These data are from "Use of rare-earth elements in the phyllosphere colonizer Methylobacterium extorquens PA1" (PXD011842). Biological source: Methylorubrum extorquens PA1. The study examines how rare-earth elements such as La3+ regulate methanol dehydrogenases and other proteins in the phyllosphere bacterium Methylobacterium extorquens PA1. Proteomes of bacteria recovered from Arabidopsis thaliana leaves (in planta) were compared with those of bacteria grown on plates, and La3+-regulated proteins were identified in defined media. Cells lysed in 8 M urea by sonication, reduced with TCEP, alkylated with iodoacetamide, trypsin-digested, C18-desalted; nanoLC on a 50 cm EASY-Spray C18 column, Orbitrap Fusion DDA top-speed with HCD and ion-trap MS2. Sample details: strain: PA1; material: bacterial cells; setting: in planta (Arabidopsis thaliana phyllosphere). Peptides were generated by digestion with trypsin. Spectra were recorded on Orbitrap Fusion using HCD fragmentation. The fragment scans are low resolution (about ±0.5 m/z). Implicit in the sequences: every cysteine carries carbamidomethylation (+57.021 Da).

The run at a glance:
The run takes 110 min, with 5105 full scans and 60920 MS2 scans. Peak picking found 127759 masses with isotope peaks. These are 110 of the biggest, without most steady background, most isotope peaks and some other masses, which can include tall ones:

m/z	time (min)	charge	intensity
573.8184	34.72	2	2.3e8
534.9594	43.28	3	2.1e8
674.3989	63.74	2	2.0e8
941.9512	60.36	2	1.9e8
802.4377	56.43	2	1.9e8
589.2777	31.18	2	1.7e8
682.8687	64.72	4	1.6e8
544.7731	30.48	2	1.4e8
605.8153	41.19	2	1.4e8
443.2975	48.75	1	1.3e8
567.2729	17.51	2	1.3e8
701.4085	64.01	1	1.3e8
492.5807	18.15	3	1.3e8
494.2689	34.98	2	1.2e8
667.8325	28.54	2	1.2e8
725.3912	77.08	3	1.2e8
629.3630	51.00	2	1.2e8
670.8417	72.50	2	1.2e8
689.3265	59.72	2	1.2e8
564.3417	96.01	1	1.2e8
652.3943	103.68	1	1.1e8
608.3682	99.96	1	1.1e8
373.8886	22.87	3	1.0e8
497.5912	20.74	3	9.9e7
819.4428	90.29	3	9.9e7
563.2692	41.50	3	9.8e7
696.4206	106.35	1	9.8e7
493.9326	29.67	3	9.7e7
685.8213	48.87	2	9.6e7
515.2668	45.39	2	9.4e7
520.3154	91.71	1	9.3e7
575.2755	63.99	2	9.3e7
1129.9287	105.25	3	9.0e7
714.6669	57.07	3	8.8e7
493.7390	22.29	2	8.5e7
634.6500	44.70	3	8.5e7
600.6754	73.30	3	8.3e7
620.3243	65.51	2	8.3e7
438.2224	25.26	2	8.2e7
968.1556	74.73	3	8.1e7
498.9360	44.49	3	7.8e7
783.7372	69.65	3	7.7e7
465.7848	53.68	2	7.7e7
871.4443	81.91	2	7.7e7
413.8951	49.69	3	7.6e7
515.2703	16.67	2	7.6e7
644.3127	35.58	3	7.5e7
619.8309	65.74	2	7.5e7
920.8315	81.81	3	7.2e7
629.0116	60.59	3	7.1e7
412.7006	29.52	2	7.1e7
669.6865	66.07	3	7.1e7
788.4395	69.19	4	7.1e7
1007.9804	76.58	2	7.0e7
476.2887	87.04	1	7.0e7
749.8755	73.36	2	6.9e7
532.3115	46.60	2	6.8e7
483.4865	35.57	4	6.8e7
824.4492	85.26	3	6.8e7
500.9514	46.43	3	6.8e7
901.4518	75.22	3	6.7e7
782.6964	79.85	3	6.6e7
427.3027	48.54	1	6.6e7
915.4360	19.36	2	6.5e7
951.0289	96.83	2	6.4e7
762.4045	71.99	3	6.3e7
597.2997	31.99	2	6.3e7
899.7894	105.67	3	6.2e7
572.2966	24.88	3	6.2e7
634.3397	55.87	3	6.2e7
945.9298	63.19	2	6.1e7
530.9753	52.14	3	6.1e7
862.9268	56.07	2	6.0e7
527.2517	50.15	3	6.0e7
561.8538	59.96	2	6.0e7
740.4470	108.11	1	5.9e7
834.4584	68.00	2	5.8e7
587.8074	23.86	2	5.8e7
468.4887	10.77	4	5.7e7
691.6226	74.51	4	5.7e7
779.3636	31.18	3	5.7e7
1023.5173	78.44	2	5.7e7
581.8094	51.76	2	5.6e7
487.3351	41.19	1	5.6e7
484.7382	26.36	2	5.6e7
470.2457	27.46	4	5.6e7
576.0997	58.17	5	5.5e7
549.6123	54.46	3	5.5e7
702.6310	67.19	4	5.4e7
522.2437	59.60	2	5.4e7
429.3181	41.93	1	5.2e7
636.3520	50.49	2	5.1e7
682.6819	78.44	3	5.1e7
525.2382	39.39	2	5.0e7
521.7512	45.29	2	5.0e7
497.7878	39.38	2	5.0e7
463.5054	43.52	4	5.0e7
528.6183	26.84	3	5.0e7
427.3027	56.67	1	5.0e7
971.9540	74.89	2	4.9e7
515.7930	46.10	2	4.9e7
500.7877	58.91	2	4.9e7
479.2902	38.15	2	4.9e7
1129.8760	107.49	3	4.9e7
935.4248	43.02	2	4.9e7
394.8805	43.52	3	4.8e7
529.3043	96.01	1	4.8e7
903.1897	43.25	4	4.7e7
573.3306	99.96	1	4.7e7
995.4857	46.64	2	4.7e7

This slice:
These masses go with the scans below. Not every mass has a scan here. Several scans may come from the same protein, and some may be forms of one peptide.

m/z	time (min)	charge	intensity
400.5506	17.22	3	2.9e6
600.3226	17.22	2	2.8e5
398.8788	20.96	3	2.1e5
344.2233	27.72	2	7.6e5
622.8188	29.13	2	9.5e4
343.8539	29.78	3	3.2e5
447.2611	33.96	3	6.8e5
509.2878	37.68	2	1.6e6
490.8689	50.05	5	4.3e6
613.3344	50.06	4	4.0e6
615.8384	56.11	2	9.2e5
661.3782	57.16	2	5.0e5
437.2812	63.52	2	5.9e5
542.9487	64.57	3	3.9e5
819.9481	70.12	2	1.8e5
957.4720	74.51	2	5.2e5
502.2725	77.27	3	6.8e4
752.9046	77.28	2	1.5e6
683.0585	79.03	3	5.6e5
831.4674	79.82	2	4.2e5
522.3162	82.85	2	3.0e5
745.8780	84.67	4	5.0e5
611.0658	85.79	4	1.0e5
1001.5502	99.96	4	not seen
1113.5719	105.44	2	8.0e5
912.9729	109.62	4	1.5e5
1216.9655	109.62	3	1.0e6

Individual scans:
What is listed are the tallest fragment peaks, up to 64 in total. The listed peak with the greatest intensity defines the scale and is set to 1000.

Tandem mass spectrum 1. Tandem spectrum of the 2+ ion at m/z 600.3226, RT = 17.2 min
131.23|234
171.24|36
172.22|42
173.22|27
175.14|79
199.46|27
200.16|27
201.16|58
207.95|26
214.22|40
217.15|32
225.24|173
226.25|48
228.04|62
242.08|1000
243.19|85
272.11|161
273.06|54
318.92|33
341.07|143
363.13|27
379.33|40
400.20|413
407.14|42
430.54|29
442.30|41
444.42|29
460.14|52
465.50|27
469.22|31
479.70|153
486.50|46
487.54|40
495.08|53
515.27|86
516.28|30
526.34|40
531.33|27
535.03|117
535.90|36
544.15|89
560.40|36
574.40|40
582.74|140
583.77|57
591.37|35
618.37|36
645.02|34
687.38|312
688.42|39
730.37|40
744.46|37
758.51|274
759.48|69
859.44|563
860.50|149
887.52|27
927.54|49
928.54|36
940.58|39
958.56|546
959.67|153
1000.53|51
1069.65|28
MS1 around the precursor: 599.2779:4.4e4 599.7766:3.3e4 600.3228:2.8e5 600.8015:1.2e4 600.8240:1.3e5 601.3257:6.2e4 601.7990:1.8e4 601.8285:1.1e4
Putative peptide: LQVTAGDDPKR [near certain, 99%]
Marked peaks:
242.08  b2
859.44  y8
958.56  y9
400.20  y3
687.38  y6
758.51  y7
225.24  b2-NH3
959.67  y9 iso1
479.70  y9^2
860.50  y8 iso1
341.07  b3
535.03  y10-H2O^2
544.15  y10^2
515.27  y4
175.14  y1
759.48  y7 iso1
442.30  b4
214.22  a2
940.58  y9-H2O
688.42  y6 iso1
516.28  y4 iso1

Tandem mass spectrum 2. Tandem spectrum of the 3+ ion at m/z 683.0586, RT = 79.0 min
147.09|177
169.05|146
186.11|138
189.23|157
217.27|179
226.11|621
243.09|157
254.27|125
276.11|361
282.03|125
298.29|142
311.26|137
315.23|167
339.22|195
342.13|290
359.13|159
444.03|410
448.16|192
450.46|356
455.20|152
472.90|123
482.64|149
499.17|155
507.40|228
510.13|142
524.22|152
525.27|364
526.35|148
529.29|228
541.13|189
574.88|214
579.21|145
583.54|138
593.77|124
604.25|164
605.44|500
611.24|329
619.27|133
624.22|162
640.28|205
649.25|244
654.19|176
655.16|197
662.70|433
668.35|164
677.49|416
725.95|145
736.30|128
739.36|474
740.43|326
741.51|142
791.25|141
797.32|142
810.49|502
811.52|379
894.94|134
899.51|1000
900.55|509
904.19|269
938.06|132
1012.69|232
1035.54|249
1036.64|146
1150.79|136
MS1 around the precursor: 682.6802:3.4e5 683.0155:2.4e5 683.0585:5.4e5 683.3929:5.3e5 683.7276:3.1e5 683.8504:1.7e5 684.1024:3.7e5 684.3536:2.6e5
Putative peptide: KEEAAPLAPQLPFNPALLK [near certain, 99%]
Marked peaks:
899.51  y8
900.55  y8 iso1
810.49  b8
739.36  b7
444.03  y4
450.46  y8^2
1035.54  b10
1012.69  y9
529.29  b5
574.88  b11^2
655.16  y12^2 or y6
147.09  y1
359.13  a3
243.09  y2-NH3
1036.64  b10 iso1
619.27  y11^2

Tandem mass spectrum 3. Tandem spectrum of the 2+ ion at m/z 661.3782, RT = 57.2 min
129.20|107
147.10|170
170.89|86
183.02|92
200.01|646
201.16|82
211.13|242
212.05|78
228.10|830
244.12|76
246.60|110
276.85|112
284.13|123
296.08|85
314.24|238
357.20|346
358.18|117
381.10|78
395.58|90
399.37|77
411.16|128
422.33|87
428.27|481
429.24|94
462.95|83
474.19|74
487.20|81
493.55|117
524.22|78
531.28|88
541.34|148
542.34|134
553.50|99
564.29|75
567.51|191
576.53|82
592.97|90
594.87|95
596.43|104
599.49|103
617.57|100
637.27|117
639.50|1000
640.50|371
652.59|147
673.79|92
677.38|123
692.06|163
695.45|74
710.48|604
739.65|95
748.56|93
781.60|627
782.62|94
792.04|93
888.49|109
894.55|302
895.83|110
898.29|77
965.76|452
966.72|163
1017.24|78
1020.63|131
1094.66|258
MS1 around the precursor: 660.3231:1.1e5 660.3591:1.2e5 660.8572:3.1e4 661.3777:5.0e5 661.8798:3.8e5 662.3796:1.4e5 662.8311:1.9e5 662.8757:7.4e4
Putative peptide: NLEAIAAPGGPLAK [near certain, 99%]
Marked peaks:
639.50  y7
228.10  b2
781.60  y9
710.48  y8
428.27  b4 or y4
965.76  y11
640.50  y7 iso1
357.20  b3
894.55  y10
1094.66  y12
211.13  b2-NH3
314.24  y3-NH3
147.10  y1
966.72  y11 iso1
541.34  b5
652.59  precursor-H2O^2
542.34  y6
411.16  b4-NH3
358.18  b3 iso1
129.20  y1-H2O
782.62  y9 iso1
524.22  b5-NH3

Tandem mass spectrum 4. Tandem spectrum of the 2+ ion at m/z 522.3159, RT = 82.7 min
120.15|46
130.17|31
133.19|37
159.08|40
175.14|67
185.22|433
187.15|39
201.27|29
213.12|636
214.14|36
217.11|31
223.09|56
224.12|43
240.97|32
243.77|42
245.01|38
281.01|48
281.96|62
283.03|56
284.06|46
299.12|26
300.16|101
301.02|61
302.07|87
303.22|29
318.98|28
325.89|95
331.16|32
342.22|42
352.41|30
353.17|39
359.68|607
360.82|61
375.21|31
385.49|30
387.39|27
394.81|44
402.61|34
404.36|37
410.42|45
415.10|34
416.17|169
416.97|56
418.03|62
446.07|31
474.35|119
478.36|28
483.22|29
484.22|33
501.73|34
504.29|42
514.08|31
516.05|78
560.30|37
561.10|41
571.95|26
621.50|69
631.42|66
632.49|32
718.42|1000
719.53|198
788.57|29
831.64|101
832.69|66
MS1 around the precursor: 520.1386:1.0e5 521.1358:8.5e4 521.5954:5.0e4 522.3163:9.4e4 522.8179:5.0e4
Putative peptide: LVIPFLGER [near certain, 99%]
Marked peaks:
718.42  y6
213.12  b2
359.68  y6^2
185.22  a2
719.53  y6 iso1
416.17  y7^2
474.35  y4
831.64  y7
302.07  y5-H2O^2
621.50  y5
175.14  y1
832.69  y7 iso1
120.15  F immonium

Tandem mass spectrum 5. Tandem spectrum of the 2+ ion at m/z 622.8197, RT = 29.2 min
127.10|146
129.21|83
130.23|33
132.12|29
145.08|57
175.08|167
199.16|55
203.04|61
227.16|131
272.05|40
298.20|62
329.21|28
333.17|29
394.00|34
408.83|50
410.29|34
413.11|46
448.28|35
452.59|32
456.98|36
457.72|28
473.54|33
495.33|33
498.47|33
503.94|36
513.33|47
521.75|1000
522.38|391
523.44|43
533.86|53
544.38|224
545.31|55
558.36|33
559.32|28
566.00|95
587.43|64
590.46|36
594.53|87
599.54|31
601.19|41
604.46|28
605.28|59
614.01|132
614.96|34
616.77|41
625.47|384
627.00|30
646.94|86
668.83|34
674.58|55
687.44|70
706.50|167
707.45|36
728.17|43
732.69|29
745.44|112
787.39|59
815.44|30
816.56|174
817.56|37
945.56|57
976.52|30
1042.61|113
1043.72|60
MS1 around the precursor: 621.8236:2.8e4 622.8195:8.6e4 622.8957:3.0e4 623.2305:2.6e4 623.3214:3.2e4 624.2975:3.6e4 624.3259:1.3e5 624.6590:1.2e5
Putative peptide: AMPEAAEELKR [near certain, 99%]
Marked peaks:
521.75  y9^2
816.56  y7
175.08  a2 or y1
614.01  precursor-H2O^2
1042.61  y9
745.44  y6
587.43  y10^2
203.04  b2
1043.72  y9 iso1
945.56  y8
408.83  y7^2
817.56  y7 iso1

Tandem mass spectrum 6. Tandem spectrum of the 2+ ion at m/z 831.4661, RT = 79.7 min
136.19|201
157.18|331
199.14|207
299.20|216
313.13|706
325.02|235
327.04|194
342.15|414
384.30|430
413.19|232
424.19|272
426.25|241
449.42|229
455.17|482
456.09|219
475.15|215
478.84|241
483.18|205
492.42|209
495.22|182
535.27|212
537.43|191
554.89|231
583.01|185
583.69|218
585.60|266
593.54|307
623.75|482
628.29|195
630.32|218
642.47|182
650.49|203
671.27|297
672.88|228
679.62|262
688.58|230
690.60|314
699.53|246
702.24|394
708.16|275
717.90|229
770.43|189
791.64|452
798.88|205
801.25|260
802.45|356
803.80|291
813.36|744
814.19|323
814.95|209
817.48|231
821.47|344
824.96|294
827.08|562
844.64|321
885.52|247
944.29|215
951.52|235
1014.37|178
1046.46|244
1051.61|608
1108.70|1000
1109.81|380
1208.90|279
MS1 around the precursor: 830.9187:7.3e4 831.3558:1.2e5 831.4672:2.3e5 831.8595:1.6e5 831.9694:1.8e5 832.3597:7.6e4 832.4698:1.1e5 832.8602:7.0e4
Putative peptide: ALQAAVGPGFYIVVEK [very likely, 90%]
Marked peaks:
1108.70  y10
313.13  b3
1051.61  y9
455.17  b5
384.30  b4
1109.81  y10 iso1
157.18  a2
554.89  y10^2
136.19  Y immonium
537.43  b6-NH3

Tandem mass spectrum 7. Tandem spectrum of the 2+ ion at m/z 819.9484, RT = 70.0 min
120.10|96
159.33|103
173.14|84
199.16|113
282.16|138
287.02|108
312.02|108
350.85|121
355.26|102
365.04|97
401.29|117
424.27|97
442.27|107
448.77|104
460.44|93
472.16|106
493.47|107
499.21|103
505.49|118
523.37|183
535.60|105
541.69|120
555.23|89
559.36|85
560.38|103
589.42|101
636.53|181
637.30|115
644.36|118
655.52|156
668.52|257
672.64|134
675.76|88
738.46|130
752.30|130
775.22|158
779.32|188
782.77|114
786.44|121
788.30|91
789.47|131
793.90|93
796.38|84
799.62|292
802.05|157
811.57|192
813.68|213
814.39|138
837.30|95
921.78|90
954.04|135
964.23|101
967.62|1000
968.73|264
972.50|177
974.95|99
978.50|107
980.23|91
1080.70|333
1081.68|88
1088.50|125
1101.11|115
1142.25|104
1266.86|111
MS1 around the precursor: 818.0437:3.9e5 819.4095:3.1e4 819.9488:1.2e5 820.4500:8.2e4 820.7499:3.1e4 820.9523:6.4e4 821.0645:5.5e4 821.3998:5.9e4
Putative peptide: TVTASVLPAMPVPAER [very likely, 90%]
Marked peaks:
967.62  y9
1080.70  y10
799.62  y7
968.73  y9 iso1
668.52  y6
672.64  b7
1266.86  y12
442.27  b5-H2O
355.26  b4-H2O
460.44  b5
1081.68  y10 iso1
559.36  b6

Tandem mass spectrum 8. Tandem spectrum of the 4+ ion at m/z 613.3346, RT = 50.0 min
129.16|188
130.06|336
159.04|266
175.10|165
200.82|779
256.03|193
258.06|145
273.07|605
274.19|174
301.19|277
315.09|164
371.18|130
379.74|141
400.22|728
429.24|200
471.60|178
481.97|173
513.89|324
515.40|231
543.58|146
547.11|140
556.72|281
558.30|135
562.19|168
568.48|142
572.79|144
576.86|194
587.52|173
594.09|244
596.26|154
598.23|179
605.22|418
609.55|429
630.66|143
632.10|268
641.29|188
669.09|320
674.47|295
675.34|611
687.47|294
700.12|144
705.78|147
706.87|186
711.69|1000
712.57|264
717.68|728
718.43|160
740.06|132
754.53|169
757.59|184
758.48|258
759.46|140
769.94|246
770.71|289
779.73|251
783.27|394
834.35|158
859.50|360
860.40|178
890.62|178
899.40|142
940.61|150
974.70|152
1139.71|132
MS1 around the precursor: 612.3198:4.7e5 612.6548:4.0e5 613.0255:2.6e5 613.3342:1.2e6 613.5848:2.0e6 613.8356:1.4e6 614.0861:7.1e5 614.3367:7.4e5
Against scan 1, the neutral mass is about 1250.68 Da heavier. Recurring here: that scan's y1, y3, y4, y6, y7 and y8.
Putative peptide: NWQELIKPNKLQVTAGDDPKR [near certain, 99%]
Marked peaks:
200.82  y3^2
400.22  y3
717.68  y19^3
273.07  a2
859.50  y8
513.89  y14^3
687.47  y6
556.72  y15^3
301.19  b2
632.10  y17^3
159.04  W immonium
758.48  y7
769.94  y14^2
515.40  y4
429.24  b3
890.62  y16^2
860.40  y8 iso1
175.10  y1
834.35  y15^2
379.74  y7^2
759.46  y7 iso1
558.30  b4

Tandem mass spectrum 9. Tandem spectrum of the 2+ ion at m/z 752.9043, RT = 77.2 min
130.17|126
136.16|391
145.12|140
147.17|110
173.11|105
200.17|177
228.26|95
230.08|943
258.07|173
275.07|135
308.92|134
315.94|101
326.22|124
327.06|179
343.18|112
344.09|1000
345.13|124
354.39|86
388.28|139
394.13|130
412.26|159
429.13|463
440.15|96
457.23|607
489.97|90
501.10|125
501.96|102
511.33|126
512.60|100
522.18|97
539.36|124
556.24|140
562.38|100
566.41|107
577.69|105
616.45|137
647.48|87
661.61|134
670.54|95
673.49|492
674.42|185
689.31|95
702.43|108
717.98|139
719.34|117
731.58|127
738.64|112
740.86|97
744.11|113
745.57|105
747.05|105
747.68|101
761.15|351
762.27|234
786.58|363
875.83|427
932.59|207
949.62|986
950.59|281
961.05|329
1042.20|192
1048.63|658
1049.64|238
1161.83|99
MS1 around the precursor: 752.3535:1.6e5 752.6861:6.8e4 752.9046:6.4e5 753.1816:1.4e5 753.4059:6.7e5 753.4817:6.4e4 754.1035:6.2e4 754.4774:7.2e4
Putative peptide: NDNIVYIGDLIQK [near certain, 99%]
Marked peaks:
344.09  b3
949.62  y8
230.08  b2
1048.63  y9
457.23  b4
673.49  y6
136.16  Y immonium
786.58  y7
950.59  y8 iso1
1049.64  y9 iso1
932.59  y8-NH3
674.42  y6 iso1
327.06  b3-NH3
258.07  y2-NH3
556.24  b5
388.28  y3
616.45  y5
275.07  y2
130.17  y1-NH3
326.22  b3-H2O
539.36  b5-NH3
719.34  b6
744.11  precursor-H2O^2
147.17  y1
702.43  b6-NH3
1161.83  y10
440.15  b4-NH3

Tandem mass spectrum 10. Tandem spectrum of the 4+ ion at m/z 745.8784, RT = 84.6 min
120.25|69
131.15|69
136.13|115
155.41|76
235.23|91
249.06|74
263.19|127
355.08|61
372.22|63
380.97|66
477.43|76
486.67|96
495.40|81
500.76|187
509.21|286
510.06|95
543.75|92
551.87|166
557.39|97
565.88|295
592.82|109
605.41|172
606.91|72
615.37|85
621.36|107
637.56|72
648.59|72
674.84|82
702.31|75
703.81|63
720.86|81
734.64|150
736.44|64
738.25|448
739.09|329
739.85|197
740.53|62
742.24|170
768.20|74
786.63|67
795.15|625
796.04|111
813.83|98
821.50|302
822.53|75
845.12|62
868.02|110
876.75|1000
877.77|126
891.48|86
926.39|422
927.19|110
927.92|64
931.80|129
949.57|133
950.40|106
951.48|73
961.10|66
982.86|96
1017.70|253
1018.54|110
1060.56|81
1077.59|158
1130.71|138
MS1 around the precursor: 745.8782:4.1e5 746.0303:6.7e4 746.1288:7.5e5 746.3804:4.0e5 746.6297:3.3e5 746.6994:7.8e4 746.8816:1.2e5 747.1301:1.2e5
Putative peptide: SANCLKNDNIVYIGDLIQKSEGEMLR [very likely, 90%]
Marked peaks:
876.75  y15^2
795.15  y14^2
738.25  y13^2
926.39  y16^2
821.50  y7
565.88  b10^2
509.21  b9^2
1017.70  b9
605.41  y5
1077.59  y9
734.64  y6
1130.71  b10
949.57  y8
136.13  Y immonium
1018.54  b9 iso1
982.86  y17^2
615.37  b11^2
1060.56  y9-NH3
822.53  y7 iso1
131.15  a2

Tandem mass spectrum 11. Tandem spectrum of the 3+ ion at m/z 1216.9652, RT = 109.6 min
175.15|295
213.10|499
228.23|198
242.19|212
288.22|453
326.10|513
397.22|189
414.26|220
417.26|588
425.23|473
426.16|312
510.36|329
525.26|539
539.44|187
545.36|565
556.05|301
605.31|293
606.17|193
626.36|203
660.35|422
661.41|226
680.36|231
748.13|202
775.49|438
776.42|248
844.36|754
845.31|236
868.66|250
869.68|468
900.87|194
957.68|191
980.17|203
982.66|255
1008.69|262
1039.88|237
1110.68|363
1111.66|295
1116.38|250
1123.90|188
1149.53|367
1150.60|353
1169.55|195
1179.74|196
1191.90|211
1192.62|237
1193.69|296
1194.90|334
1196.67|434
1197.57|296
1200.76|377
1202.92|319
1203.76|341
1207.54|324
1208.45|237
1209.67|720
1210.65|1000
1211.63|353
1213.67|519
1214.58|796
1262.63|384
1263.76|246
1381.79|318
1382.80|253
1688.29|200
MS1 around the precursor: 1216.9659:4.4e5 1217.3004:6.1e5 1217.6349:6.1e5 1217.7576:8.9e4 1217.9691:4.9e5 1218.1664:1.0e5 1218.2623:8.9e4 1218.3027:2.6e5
Putative peptide: TGPGLVTAGDIGAVGDIQILNPDLVICTLDDGAEIR [near certain, 99%]
Marked peaks:
1209.67  b14
417.26  y3
545.36  y5
525.26  b6
288.22  y2
775.49  y7
660.35  y6
1262.63  y11
1149.53  y10
1110.68  b13
175.15  y1
1111.66  b13 iso1
605.31  b14^2
868.66  b19^2
776.42  y7 iso1
1263.76  y11 iso1
680.36  b8-NH3
661.41  y6 iso1
626.36  b7
748.13  b17^2
228.23  a3
900.87  y16^2
957.68  y17^2

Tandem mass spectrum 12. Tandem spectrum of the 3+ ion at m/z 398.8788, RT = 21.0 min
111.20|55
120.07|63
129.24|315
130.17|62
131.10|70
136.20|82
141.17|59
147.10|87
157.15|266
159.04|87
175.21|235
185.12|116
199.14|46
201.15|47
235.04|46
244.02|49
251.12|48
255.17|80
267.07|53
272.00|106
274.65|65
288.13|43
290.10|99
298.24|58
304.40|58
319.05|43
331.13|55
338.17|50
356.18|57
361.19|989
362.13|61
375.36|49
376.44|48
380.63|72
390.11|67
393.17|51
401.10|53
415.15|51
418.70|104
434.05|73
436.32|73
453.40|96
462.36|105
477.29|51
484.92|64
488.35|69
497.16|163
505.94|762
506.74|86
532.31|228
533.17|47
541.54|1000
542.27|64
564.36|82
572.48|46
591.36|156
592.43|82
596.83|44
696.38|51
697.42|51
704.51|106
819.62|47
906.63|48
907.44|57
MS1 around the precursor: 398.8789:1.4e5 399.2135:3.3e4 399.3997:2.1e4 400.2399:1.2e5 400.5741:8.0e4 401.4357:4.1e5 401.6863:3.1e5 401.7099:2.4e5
Putative peptide: IASSDINYRR [near certain, 99%]
Marked peaks:
541.54  y9^2
361.19  y5^2
505.94  y8^2
157.15  a2 or y1-H2O
175.21  y1
532.31  y9-H2O^2
591.36  y4-NH3
185.12  b2
272.00  b3
462.36  y7^2
418.70  y6^2
453.40  y7-H2O^2
136.20  Y immonium
477.29  y3-NH3

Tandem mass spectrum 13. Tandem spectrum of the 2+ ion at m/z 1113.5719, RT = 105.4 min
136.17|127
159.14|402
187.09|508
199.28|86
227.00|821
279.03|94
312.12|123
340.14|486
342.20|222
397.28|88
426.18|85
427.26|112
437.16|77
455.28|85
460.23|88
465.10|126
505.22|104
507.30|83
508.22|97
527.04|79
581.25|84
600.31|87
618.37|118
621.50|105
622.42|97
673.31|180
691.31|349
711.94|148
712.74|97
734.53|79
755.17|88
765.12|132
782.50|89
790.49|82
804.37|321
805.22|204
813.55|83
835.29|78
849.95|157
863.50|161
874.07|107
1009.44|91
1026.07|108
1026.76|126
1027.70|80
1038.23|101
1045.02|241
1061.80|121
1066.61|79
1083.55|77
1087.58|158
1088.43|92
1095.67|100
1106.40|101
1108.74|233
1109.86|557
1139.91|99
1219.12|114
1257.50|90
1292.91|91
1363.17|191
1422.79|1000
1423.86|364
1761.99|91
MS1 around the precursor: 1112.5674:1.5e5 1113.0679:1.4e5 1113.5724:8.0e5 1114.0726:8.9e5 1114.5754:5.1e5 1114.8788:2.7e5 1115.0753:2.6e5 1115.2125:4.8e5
Putative peptide: SVYDPEIPADIYELGLIYR [near certain, 99%]
Marked peaks:
1422.79  y12
187.09  b2
159.14  a2
1423.86  y12 iso1
691.31  b6
804.37  b7
805.22  b7 iso1
673.31  b6-H2O
863.50  y7
1087.58  b10
711.94  y12^2
136.17  Y immonium
465.10  b4
621.50  y5
1088.43  b10 iso1
1009.44  y8-NH3
1761.99  y15
734.53  y6
437.16  a4

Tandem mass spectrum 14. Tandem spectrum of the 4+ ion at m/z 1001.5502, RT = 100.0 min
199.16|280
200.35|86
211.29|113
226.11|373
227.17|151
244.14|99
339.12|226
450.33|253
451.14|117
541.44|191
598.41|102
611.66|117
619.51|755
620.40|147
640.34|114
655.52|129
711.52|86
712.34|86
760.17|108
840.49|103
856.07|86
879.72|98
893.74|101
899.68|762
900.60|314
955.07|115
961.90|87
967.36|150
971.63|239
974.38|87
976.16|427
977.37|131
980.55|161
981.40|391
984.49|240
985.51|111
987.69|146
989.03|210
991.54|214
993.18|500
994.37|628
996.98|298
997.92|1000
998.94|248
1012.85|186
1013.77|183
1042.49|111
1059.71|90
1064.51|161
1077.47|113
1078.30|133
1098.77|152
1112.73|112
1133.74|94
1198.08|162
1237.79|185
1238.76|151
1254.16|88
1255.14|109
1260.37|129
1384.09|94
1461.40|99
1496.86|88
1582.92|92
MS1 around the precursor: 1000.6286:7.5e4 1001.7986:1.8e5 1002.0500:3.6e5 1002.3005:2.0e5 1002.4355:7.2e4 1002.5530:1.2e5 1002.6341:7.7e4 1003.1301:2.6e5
Against scan 2, the neutral mass is about 1956.02 Da heavier. The peaks in common include that scan's y8, y8^2, y9 and y11^2.
Putative peptide: IIQDQLQVFVNFEEPRKEEAAPLAPQLPFNPALLK [very likely, 90%]
Marked peaks:
899.68  y8
619.51  y11^2
900.60  y8 iso1
199.16  a2
450.33  y8^2
541.44  y5
1012.85  y9
1237.79  y11
1238.76  y11 iso1
655.52  y6
760.17  y14^2
598.41  b5
1384.09  b24^2
1582.92  y28^2
711.52  b6

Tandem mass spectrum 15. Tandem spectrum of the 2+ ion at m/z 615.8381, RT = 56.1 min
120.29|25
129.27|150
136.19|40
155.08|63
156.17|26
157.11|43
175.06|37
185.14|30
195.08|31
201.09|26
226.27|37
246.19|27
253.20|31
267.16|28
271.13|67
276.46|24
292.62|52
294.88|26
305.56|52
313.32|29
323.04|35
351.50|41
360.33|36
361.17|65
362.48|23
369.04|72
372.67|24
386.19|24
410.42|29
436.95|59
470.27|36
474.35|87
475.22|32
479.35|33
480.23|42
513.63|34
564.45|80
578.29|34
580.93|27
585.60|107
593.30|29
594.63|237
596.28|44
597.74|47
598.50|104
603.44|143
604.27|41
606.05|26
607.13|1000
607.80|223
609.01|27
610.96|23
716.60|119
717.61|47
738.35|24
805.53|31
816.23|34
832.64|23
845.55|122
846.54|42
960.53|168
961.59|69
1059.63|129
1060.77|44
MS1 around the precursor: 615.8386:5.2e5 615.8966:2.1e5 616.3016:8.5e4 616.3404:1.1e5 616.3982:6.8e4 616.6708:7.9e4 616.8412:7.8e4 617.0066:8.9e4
Putative peptide: (+43.01)-KVDELELSVR [very likely, 90%]
Marked peaks:
607.13  precursor-H2O^2
607.80  precursor-NH3^2
960.53  y8
603.44  y5
1059.63  y9
845.55  y7
716.60  y6
474.35  y4
961.59  y8 iso1
271.13  b2
361.17  y3
717.61  y6 iso1
1060.77  y9 iso1
846.54  y7 iso1
604.27  y5 iso1
175.06  y1
475.22  y4 iso1
253.20  b2-H2O
386.19  b3

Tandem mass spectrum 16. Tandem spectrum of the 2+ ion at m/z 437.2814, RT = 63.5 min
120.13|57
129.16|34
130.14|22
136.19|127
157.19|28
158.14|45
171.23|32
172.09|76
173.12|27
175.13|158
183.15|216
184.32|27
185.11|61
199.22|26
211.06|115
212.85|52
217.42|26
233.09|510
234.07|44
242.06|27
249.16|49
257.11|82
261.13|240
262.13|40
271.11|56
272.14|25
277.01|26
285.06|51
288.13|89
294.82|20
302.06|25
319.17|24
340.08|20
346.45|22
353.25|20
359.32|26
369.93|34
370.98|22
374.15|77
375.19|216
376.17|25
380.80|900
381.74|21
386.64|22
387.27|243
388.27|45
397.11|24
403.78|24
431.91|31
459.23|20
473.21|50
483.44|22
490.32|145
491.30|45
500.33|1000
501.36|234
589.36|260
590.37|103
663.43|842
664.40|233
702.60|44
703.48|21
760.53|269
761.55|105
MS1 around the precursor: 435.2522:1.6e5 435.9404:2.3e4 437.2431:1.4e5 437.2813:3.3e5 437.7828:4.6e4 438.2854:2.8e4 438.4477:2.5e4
Putative peptide: LPYLVLR [near certain, 99%]
Marked peaks:
500.33  y4
380.80  y6^2
663.43  y5
760.53  y6
387.27  y3
501.36  y4 iso1
664.40  y5 iso1
183.15  a2
175.13  y1
136.19  Y immonium
211.06  b2
761.55  y6 iso1
288.13  y2
374.15  b3
388.27  y3 iso1
158.14  y1-NH3
157.19  y1-H2O

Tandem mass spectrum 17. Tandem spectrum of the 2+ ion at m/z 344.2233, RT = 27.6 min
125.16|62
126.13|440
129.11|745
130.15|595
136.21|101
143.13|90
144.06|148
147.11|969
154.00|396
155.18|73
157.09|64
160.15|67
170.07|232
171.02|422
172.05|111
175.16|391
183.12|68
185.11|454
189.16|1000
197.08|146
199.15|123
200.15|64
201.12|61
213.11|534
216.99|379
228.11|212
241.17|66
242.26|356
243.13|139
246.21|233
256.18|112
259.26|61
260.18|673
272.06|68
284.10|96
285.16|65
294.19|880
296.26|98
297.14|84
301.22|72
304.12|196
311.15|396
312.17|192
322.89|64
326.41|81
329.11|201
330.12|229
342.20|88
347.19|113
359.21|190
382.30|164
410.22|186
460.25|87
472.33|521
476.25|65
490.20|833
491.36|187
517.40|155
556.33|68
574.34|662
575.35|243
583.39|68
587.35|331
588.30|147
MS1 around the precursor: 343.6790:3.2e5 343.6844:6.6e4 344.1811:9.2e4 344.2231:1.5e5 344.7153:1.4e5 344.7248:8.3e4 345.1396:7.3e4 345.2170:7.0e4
Putative peptide: IGGLTVK [near certain, 98%]
Marked peaks:
147.11  y1
129.11  y1-H2O
574.34  y6
171.02  b2
575.35  y6 iso1
246.21  y2
228.11  b3
517.40  y5
347.19  y3
143.13  a2
460.25  y4
556.33  y6-H2O
259.26  y5^2

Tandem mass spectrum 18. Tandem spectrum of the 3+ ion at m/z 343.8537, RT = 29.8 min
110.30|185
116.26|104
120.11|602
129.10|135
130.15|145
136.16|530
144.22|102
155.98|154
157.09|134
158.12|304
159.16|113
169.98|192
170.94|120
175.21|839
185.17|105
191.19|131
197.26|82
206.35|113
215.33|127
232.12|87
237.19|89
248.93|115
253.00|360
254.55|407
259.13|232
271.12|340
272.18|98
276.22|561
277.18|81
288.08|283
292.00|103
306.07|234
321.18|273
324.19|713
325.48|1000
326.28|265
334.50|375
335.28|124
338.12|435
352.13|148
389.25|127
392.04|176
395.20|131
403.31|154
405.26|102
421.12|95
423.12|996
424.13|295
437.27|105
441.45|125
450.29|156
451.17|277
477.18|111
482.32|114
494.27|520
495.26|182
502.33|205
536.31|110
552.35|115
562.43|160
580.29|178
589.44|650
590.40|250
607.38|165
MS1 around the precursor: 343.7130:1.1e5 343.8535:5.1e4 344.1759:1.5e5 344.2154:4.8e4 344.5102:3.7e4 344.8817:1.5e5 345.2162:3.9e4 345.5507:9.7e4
Putative peptide: ADHVIAFTR [near certain, 99%]
Marked peaks:
423.12  b4 or y3
175.21  y1
324.19  b3
120.11  F immonium
276.22  y2
494.27  y4
338.12  precursor-H2O^3
259.13  y2-NH3
495.26  y4 iso1
607.38  y5 or b6
536.31  b5

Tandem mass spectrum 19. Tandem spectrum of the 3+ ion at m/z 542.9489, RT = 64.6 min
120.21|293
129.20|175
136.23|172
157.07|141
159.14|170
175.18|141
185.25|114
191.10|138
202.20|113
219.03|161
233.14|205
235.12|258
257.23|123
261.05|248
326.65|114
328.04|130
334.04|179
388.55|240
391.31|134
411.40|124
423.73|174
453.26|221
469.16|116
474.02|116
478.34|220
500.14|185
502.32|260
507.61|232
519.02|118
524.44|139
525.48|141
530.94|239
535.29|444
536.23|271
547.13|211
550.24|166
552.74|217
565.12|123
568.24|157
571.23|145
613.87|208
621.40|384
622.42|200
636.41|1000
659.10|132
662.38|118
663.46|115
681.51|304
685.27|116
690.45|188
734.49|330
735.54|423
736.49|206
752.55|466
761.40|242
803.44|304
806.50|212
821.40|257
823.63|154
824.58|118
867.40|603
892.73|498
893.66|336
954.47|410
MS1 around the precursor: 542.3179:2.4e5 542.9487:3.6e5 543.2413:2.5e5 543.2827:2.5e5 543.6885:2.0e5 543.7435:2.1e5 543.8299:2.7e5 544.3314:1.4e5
Putative peptide: MRFDALSAVTGPYAK [near certain, 99%]
Marked peaks:
636.41  y6
535.29  y5
735.54  y7
621.40  b5
734.49  b6
120.21  F immonium
478.34  y4
806.50  y8
547.13  b10^2
736.49  y7 iso1
622.42  b5 iso1
129.20  y1-H2O
136.23  Y immonium
411.40  b7^2

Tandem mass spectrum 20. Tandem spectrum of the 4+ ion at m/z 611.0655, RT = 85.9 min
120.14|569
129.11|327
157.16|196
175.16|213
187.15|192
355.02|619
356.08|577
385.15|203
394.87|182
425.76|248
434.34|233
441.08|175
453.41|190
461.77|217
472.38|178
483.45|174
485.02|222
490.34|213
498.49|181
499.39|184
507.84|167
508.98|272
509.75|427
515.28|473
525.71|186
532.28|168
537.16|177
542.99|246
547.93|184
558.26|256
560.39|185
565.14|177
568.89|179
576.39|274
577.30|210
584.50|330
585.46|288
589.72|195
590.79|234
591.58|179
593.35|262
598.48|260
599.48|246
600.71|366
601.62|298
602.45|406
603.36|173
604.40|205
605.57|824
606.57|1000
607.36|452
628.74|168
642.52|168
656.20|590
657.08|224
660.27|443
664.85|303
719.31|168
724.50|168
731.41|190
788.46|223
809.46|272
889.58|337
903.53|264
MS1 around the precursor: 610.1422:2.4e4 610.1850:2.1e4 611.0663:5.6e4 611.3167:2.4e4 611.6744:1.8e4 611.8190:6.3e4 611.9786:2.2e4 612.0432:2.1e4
Putative peptide: QPHYVQNFVQAIIDCIPDRK [near certain, 99%]
Marked peaks:
120.14  F immonium
515.28  y4
600.71  y10^2
129.11  y1-H2O
664.85  y11^2
903.53  y7
434.34  b7^2
788.46  y6
507.84  b8^2

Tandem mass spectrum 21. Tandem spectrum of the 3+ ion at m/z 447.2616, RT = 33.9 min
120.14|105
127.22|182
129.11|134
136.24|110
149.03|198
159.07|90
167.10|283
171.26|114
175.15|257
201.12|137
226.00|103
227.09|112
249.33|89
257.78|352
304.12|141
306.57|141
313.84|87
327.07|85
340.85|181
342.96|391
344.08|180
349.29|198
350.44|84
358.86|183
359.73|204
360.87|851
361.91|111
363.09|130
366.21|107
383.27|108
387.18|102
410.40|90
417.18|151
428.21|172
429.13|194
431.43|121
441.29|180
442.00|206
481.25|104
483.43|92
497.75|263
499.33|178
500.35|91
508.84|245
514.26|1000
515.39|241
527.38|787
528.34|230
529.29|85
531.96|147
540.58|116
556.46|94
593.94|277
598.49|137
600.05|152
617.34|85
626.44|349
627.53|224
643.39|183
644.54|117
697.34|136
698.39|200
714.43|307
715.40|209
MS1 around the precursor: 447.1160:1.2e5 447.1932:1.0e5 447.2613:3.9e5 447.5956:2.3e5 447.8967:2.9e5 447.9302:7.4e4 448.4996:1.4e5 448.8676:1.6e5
Putative peptide: RVATVVAEPLER [near certain, 99%]
Marked peaks:
514.26  y4
527.38  b5
257.78  y4^2
626.44  b6
714.43  y6
175.15  y1
515.39  y4 iso1
528.34  b5 iso1
643.39  y5
428.21  b4
304.12  y2
313.84  b6^2

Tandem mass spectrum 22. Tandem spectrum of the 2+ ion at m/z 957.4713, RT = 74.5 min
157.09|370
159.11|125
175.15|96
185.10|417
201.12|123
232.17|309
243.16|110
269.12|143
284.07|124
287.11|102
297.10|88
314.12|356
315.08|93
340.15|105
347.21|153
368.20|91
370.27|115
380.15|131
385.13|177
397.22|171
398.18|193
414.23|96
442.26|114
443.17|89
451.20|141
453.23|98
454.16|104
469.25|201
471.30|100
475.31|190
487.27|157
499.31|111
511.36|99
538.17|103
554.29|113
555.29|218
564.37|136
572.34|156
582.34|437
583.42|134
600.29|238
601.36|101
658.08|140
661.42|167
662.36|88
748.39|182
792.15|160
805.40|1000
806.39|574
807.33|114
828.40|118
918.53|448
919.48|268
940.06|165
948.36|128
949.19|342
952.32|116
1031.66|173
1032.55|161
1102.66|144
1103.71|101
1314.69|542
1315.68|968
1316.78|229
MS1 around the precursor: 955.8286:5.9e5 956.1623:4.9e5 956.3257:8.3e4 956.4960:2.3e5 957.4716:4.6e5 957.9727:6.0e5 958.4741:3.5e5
Putative peptide: ALEAGGTPDALIGSWQDGR [near certain, 99%]
Marked peaks:
805.40  y7
806.39  y7 iso1
1314.69  y12
918.53  y8
582.34  b7-H2O
185.10  b2
157.09  a2
314.12  b3
232.17  y2
919.48  y8 iso1
600.29  b7
475.31  y4
748.39  y6
385.13  b4
1031.66  y9
661.42  y5
572.34  a7
347.21  y3
1102.66  y10
658.08  y12^2
583.42  b7-H2O iso1
948.36  precursor-H2O^2
159.11  W immonium
442.26  b5
499.31  b6
601.36  b7 iso1
1103.71  y10 iso1
471.30  a6
175.15  y1
414.23  a5
662.36  y5 iso1

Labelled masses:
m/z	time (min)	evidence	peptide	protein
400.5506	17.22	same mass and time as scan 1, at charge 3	LQVTAGDDPKR	rpoA
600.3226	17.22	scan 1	LQVTAGDDPKR	rpoA
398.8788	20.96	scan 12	IASSDINYRR	4-alpha-glucanotransferase (A0AAX3W919)
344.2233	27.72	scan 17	IGGLTVK	phosphoglucomutase (alpha-D-glucose-1,6-bisphosphate-dependent) (B7KS66)
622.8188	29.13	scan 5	AMPEAAEELKR	4-alpha-glucanotransferase (A0AAX3W919)
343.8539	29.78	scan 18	ADHVIAFTR	4-alpha-glucanotransferase (A0AAX3W919)
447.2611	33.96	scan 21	RVATVVAEPLER	rpoA
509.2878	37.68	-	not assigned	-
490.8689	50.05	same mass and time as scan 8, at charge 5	NWQELIKPNKLQVTAGDDPKR	rpoA
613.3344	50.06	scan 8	NWQELIKPNKLQVTAGDDPKR	rpoA
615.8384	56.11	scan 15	(+43.01)-KVDELELSVR	rpoA
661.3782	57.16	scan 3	NLEAIAAPGGPLAK	4-alpha-glucanotransferase (A0AAX3W919)
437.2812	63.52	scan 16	LPYLVLR	4-alpha-glucanotransferase (A0AAX3W919)
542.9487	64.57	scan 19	MRFDALSAVTGPYAK	phosphoglucomutase (alpha-D-glucose-1,6-bisphosphate-dependent) (B7KS66)
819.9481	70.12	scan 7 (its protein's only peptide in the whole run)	TVTASVLPAMPVPAER	DUF1194 domain-containing protein (A0AAX3WKU9) (rests on one peptide)
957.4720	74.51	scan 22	ALEAGGTPDALIGSWQDGR	4-alpha-glucanotransferase (A0AAX3W919)
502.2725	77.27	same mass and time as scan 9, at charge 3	NDNIVYIGDLIQK	rpoA
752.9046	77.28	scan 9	NDNIVYIGDLIQK	rpoA
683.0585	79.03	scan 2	KEEAAPLAPQLPFNPALLK	rpoA
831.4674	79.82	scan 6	ALQAAVGPGFYIVVEK	4-alpha-glucanotransferase (A0AAX3W919)
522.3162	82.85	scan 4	LVIPFLGER	4-alpha-glucanotransferase (A0AAX3W919)
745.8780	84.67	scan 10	SANCLKNDNIVYIGDLIQKSEGEMLR	rpoA
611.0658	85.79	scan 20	QPHYVQNFVQAIIDCIPDRK	phosphoglucomutase (alpha-D-glucose-1,6-bisphosphate-dependent) (B7KS66)
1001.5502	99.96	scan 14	IIQDQLQVFVNFEEPRKEEAAPLAPQLPFNPALLK	rpoA
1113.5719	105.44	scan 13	SVYDPEIPADIYELGLIYR	SUF system Fe-S cluster assembly protein (A0A1S1P2B2)
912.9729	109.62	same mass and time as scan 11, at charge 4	TGPGLVTAGDIGAVGDIQILNPDLVICTLDDGAEIR	rpoA
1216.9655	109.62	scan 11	TGPGLVTAGDIGAVGDIQILNPDLVICTLDDGAEIR	rpoA

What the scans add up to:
- Scans 1, 2, 8, 9, 10, 11, 14, 15 and 21: 9 peptides of DNA-directed RNA polymerase subunit alpha (rpoA, B7L0S5, Methylorubrum extorquens). These scans cover residues 6-37, 109-144 and 223-293 of its 339 residues.
- Scans 3, 4, 5, 6, 12, 16, 18 and 22: 8 peptides of 4-alpha-glucanotransferase (KEC54_15260, A0AAX3W919, Methylorubrum extorquens). These scans cover residues 680-693, 845-853, 933-943, 995-1004, 1058-1073, 1506-1524, 1559-1567 and 1637-1643 of its 1646 residues.
- Scans 17, 19 and 20: 3 peptides of phosphoglucomutase (alpha-D-glucose-1,6-bisphosphate-dependent) (Mchl_3113, B7KS66, Methylorubrum extorquens). These scans cover residues 30-49, 208-222 and 444-450 of its 543 residues.